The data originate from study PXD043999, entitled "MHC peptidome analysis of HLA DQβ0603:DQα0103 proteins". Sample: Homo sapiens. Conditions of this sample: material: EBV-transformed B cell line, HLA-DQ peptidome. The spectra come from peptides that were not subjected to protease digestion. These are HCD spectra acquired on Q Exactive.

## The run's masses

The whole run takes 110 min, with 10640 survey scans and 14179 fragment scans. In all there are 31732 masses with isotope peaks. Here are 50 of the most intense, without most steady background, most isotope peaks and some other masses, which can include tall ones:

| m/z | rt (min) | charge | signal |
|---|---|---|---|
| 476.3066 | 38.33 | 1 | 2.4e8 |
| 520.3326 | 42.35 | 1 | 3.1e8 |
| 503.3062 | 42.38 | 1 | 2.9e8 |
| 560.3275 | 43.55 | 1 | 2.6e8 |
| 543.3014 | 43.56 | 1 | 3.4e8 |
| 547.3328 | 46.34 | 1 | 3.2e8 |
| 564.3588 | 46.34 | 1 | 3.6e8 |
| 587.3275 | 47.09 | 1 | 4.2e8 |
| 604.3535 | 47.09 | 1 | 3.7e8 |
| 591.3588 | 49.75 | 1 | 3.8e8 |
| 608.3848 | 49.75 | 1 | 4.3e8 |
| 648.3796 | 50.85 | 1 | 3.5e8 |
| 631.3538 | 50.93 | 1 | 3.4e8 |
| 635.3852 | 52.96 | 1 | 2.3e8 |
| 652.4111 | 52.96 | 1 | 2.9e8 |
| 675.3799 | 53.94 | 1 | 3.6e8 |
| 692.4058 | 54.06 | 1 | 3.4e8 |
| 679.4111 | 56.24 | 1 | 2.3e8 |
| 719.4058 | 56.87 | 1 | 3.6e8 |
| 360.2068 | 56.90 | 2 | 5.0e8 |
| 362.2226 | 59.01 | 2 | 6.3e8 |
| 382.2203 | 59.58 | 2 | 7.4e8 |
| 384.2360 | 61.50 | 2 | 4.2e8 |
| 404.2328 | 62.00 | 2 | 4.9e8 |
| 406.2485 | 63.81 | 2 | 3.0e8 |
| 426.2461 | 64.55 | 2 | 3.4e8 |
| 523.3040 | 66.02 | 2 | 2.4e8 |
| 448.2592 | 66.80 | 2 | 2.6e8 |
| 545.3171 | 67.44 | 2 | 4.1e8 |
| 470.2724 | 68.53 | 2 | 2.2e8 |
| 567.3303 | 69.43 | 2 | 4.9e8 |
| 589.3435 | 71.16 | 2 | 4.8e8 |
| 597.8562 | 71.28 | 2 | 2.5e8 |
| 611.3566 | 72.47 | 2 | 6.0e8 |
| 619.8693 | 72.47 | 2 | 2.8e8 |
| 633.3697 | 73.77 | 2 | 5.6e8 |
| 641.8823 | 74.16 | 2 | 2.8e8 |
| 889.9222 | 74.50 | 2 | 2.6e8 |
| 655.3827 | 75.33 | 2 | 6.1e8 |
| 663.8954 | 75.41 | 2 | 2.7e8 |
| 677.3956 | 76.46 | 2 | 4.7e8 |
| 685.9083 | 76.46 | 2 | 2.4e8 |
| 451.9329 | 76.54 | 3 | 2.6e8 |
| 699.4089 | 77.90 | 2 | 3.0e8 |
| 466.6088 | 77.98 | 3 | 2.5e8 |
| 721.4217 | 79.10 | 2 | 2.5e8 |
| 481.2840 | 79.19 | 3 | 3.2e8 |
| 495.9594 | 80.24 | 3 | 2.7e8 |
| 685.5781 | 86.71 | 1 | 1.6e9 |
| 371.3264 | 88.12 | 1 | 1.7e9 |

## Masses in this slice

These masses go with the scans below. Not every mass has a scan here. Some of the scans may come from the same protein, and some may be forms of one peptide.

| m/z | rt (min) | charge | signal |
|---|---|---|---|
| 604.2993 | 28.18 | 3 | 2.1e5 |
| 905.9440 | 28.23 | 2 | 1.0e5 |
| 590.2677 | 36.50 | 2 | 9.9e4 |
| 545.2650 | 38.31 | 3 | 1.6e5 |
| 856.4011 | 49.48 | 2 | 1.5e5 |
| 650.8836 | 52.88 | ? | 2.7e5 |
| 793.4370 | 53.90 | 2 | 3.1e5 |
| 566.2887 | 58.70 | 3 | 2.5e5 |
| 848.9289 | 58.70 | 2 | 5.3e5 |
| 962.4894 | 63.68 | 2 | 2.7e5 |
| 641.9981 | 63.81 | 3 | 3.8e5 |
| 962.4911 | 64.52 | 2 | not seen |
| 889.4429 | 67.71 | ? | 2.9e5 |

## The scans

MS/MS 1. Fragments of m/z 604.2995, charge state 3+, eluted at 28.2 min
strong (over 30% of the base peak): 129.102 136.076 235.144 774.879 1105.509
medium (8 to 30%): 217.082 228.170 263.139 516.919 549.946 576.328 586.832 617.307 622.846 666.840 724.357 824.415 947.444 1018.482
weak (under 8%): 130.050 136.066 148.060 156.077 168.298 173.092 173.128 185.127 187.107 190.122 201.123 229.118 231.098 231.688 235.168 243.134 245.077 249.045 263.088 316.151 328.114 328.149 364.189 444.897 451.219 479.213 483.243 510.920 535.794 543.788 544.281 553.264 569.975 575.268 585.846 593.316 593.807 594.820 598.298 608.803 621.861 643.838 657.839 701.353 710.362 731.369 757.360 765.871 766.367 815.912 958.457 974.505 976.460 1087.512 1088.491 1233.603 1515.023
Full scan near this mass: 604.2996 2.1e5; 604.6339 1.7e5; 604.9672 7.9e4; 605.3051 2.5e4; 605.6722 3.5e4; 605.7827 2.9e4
Top candidate: YVTDVKSASERPSKDE
Posterior probability: 99%
Marked peaks: y1-H2O 130.050, Y immonium 136.076, y1 148.060, internal VT-CO 173.128, internal VT 201.123, internal TD 217.082, internal VK 228.170, y4-NH3^2 231.098, a2 235.144, y2-H2O 245.077, y2 263.088, b2 263.139, internal VTD 316.151, b3 364.189, a4 451.219, b4 479.213, y13^3 483.243, y14^3 516.919, y15^3 549.946, y10^2 553.264, y5 575.268, parent-H2O^3 598.298, y11^2 617.307, y12-H2O^2 657.839, y12^2 666.840, y13^2 724.357, y6 731.369, y14-H2O^2 765.871, y14-NH3^2 766.367, y14^2 774.879, y15^2 824.415, y8 947.444, y9 1018.482, y10-H2O 1087.512, y10-NH3 1088.491, y10 1105.509, y11 1233.603

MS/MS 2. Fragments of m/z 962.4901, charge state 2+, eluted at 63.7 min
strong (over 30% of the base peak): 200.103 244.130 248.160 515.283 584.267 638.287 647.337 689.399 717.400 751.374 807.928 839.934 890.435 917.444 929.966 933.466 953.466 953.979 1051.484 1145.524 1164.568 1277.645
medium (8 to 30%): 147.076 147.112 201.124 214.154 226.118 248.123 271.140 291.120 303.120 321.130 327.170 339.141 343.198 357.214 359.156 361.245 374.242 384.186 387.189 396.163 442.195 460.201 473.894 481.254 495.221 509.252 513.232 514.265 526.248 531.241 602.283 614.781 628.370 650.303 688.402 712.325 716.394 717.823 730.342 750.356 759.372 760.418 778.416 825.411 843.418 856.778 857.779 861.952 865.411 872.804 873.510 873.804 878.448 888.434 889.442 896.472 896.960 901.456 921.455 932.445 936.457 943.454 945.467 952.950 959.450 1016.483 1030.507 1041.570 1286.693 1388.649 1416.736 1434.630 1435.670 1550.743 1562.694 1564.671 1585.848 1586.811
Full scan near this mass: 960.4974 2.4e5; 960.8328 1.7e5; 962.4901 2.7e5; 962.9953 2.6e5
Top candidate: NSHGLELNADILGTDKIN
Posterior probability: 99%
Marked peaks: b3-H2O 321.130, b3 339.141, y3-NH3 357.214, y3 374.242, internal LGTD 387.189, b4 396.163, a5 481.254, b5 509.252, b10^2 526.248, b6 638.287, y6 647.337, b7 751.374, y7 760.418, b16^2 839.934, y16^2 861.952, b8 865.411, y8 873.510, b17^2 896.472, y17-NH3^2 896.960, b9 936.457, parent-NH3^2 953.979, y10-H2O 1041.570, b10 1051.484, b11 1164.568, b12 1277.645, y12 1286.693, b15 1550.743, y15 1585.848

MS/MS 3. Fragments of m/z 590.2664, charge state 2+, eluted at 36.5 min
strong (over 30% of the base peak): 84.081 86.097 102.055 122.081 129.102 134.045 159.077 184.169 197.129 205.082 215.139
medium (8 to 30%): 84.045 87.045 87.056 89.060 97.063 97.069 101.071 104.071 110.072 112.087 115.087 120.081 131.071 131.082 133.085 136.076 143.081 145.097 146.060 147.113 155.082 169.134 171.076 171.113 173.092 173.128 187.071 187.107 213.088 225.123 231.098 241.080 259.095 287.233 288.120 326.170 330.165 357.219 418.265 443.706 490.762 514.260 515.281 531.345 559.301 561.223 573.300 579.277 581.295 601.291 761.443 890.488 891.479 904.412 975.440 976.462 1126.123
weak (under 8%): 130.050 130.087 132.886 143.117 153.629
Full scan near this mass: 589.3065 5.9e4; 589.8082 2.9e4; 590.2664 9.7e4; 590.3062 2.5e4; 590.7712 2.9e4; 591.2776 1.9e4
Top candidate: unidentified

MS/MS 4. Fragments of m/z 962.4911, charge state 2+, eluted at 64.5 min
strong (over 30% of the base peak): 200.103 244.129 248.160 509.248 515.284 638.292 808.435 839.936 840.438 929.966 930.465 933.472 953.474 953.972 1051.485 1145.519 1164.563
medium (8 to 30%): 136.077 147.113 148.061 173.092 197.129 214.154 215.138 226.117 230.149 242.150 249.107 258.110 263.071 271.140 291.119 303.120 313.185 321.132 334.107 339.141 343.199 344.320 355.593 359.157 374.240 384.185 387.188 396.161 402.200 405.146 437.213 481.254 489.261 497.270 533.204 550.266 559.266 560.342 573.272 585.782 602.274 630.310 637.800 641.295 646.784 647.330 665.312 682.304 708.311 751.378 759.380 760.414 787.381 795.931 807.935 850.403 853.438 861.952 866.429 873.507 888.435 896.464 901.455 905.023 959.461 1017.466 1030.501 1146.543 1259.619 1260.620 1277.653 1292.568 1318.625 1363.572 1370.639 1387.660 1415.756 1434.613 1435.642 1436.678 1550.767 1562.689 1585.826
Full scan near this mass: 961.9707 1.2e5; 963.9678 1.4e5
The same precursor as scan 2. Recurring here: that scan's b16^2, b17^2, y3, y6, y7, y8, y15 and y16^2.
Top candidate: NSHGLELNADILGTDKIN
Posterior probability: 99%
Marked peaks: b3-H2O 321.132, b3 339.141, y3 374.240, internal LGTD 387.188, b4 396.161, internal GTDK 402.200, internal HGLE 437.213, a5 481.254, y4 489.261, b5 509.248, y6-NH3 630.310, b6 638.292, y6 647.330, b7 751.378, y7 760.414, b16^2 839.936, b16^2+i 840.438, y16-NH3^2 853.438, y16^2 861.952, y8 873.507, b17^2 896.464, parent-H2O^2 953.474, parent-NH3^2 953.972, b10 1051.485, b11-H2O 1146.543, b11 1164.563, b12-H2O 1259.619, b12-NH3 1260.620, b12 1277.653, y13 1415.756, b15 1550.767, y15 1585.826

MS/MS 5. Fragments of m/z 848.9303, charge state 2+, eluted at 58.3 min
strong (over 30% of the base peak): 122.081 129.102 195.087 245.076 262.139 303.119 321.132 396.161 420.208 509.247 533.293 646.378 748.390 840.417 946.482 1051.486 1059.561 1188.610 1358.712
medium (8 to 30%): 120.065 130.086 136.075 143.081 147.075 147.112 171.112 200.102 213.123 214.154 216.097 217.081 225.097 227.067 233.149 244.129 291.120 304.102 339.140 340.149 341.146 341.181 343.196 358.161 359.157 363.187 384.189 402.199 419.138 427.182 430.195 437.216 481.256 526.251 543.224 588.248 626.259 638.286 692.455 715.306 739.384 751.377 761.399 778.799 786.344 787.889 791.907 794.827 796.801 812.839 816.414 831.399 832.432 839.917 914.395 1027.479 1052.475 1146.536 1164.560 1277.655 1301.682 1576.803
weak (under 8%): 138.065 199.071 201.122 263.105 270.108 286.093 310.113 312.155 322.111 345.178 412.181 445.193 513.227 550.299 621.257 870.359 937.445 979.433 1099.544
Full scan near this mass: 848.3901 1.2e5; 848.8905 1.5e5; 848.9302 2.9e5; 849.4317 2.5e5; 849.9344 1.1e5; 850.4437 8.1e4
Compared with scan 2, this peptide measures about 227.12 Da lighter. Recurring here: scan 2's b4, b5, b6, b7, b10, b10^2, b11 and b12. Shifted by that mass: scan 2's y6 to 420.208 (y4 here), y7 to 533.293 (y5 here), y8 to 646.378 (y6 here), y12 to 1059.561 (y10 here), y15 to 1358.712 (y13 here).
Top candidate: NSHGLELNADILGTDK
Posterior probability: 99%
Marked peaks: y1-H2O 129.102, y1-NH3 130.086, y1 147.112, internal GL 171.112, internal HG 195.087, internal TD-H2O 199.071, internal TD 217.081, internal SH 225.097, y2-H2O 244.129, y2 262.139, b3-H2O 321.132, b3-NH3 322.111, b3 339.140, y3-H2O 345.178, y3 363.187, b4 396.161, y4-H2O 402.199, y4 420.208, internal HGLE 437.216, b5 509.247, b10^2 526.251, y5 533.293, b6-NH3 621.257, b6 638.286, y6 646.378, y14-H2O^2 739.384, y14^2 748.390, b7 751.377, y7 761.399, y15^2 791.907, y8 832.432, parent-H2O^2 839.917, parent-NH3^2 840.417, y9 946.482, b10 1051.486, y10 1059.561, b11-H2O 1146.536, b11 1164.560, y11 1188.610, b12 1277.655, y12 1301.682, y13 1358.712

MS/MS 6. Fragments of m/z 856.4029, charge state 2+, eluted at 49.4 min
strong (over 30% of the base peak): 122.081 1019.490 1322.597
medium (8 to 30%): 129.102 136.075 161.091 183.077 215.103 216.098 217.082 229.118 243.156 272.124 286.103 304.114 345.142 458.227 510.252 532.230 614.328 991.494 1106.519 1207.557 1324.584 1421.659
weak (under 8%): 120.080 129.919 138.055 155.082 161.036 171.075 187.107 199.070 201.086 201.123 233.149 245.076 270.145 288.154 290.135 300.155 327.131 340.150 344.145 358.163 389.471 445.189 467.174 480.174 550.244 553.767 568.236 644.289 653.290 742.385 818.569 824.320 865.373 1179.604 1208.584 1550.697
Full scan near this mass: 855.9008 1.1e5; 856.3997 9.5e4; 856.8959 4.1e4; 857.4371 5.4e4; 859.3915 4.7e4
Top candidate: no reliable match

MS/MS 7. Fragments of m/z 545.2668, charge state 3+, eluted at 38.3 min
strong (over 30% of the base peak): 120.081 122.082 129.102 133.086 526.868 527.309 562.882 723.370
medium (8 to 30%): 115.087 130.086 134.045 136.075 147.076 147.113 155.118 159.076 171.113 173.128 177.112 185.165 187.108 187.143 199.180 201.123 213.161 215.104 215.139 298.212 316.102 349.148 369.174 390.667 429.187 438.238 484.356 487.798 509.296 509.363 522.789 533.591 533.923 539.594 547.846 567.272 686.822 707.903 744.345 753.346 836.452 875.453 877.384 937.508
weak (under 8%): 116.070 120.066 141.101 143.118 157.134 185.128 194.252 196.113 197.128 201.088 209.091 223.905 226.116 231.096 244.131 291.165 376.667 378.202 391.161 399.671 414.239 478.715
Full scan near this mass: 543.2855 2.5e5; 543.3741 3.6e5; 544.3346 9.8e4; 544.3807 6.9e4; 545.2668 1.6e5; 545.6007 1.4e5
Top candidate: KDDSNHTIGVEFGSK
Posterior probability: 99%
Marked peaks: F immonium 120.081, y1-H2O 129.102, y1-NH3 130.086, y1 147.113, b2-H2O 226.116, b2 244.131, y3 291.165, b6^2 349.148, b7-H2O^2 390.667, b7-NH3^2 391.161, b7^2 399.671, y4 438.238, parent-NH3^3 539.594, y5 567.272, y13-H2O^2 686.822, y7 723.370, b14^2 744.345, y14^2 753.346, y8 836.452, y9 937.508

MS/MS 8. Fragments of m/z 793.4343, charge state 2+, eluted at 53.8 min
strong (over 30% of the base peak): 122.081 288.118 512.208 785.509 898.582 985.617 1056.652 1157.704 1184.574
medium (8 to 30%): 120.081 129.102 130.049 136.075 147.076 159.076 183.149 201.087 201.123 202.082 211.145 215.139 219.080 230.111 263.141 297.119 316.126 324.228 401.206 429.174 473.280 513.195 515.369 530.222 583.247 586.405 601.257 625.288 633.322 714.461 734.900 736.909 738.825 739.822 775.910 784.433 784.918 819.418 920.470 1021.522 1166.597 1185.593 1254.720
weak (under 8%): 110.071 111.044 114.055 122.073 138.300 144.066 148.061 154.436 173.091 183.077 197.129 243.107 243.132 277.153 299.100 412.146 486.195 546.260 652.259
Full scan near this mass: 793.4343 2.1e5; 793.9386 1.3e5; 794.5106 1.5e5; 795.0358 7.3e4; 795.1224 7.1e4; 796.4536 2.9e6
Top candidate: (ac)-ASNNTASIAQARKLV
Posterior probability: 99%
Marked peaks: b1 114.055, internal AS 159.076, a2 173.091, b2-H2O 183.077, b2 201.087, internal SI 201.123, internal SN 202.082, b3-H2O 297.119, internal SNN 316.126, b4-NH3 412.146, b4 429.174, b5-H2O 512.208, b5-NH3 513.195, y4 515.369, b5 530.222, b6-H2O 583.247, y5 586.405, b6 601.257, y6 714.461, b14^2 734.900, y14^2 736.909, parent-H2O^2 784.433, parent-NH3^2 784.918, y7 785.509, y8 898.582, y9 985.617, y10 1056.652, y11 1157.704, y12-NH3 1254.720

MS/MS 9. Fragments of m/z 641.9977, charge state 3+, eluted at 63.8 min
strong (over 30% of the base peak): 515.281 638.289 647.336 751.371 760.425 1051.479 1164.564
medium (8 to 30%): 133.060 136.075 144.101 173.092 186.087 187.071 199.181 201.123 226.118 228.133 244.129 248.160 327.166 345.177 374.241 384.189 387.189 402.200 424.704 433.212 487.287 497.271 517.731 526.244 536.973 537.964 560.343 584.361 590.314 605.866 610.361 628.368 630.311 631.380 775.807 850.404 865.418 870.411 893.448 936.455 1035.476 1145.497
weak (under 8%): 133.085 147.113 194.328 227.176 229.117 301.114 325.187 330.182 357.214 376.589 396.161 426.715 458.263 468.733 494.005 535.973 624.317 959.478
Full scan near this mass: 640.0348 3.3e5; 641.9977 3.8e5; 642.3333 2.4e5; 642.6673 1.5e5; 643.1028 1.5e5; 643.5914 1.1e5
The same neutral mass as scan 4, at another charge. Shared peaks include that scan's b4, b6, b7, b10, b11, y3, y6 and y7.
Top candidate: NSHGLELNADILGTDKIN
Posterior probability: 99%
Marked peaks: y1 133.060, internal NA 186.087, internal AD 187.071, internal IL-CO 199.181, internal IL 227.176, y2-H2O 228.133, y2-NH3 229.117, internal DK 244.129, internal NAD 301.114, internal TDK-H2O 327.166, internal TDK 345.177, y3-NH3 357.214, y3 374.241, internal LGTD 387.189, b4 396.161, internal GTDK 402.200, b8-NH3^2 424.704, b8^2 433.212, internal TDKI 458.263, b9^2 468.733, b10-NH3^2 517.731, b10^2 526.244, y5 590.314, y6-NH3 630.311, b6 638.289, y6 647.336, b7 751.371, y7 760.425, b8 865.418, b9 936.455, b10 1051.479, b11 1164.564

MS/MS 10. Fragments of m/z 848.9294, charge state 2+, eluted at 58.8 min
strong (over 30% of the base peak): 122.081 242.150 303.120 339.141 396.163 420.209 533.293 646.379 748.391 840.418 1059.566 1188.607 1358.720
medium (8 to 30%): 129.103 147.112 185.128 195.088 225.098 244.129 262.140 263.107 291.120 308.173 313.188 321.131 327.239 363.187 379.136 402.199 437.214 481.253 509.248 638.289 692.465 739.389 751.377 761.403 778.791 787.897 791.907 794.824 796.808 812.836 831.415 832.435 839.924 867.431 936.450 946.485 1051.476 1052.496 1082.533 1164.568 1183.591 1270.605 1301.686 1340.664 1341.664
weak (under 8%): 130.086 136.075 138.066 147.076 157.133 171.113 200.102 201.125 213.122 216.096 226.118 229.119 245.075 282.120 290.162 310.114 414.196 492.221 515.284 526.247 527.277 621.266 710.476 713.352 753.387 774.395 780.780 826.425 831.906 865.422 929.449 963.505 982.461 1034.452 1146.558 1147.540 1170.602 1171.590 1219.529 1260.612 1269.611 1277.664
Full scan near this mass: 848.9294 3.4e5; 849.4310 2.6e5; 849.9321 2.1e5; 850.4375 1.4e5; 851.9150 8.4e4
Same precursor as scan 5. The peaks in common include that scan's y8, y9, y10, y11, y12, y13, y14^2 and y15^2.
Top candidate: NSHGLELNADILGTDK
Posterior probability: 99%
Marked peaks: y1-H2O 129.103, y1-NH3 130.086, y1 147.112, internal GL 171.113, internal HG 195.088, internal DI-CO 201.125, internal SH 225.098, internal DI 229.119, y2-H2O 244.129, y2 262.140, internal SHG 282.120, internal HGL 308.173, b3-H2O 321.131, b3 339.141, y3 363.187, b4-NH3 379.136, b4 396.163, y4-H2O 402.199, internal LNAD 414.196, y4 420.209, internal HGLE 437.214, a5 481.253, b5-NH3 492.221, b5 509.248, y5-H2O 515.284, b10^2 526.247, y5 533.293, b6-NH3 621.266, b6 638.289, y6 646.379, y14-H2O^2 739.389, y14^2 748.391, b7 751.377, y7 761.403, y15^2 791.907, y8 832.435, parent-H2O^2 839.924, parent-NH3^2 840.418, b8 865.422, y9-NH3 929.449, b9 936.450, y9 946.485, b10-NH3 1034.452, b10 1051.476, y10 1059.566, b11-H2O 1146.558, b11-NH3 1147.540, b11 1164.568, y11-H2O 1170.602, y11-NH3 1171.590, y11 1188.607, b12-NH3 1260.612, b12 1277.664, y12 1301.686, y13 1358.720

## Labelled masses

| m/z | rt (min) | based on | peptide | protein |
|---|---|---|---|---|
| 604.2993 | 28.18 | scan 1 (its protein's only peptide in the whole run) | YVTDVKSASERPSKDE | BTLA (rests on one peptide) |
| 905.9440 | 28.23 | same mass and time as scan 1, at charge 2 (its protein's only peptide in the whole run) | YVTDVKSASERPSKDE | BTLA (rests on one peptide) |
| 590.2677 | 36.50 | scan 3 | unlabelled | - |
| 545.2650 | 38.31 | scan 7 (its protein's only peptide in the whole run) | KDDSNHTIGVEFGSK | RAB4A (rests on one peptide) |
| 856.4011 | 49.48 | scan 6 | unlabelled | - |
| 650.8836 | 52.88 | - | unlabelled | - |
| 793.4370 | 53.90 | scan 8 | (ac)-ASNNTASIAQARKLV | GNG2 |
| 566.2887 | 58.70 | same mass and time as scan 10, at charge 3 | NSHGLELNADILGTDK | APOB |
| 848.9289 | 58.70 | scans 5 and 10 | NSHGLELNADILGTDK | APOB |
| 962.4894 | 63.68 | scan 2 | NSHGLELNADILGTDKIN | APOB |
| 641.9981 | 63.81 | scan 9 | NSHGLELNADILGTDKIN | APOB |
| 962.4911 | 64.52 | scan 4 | NSHGLELNADILGTDKIN | APOB |
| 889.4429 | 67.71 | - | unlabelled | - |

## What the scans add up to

- Scans 2, 4, 5, 9 and 10: 2 peptides of Apolipoprotein B-100 (APOB, P04114). These scans cover residues 1620-1637 of its 4563 residues.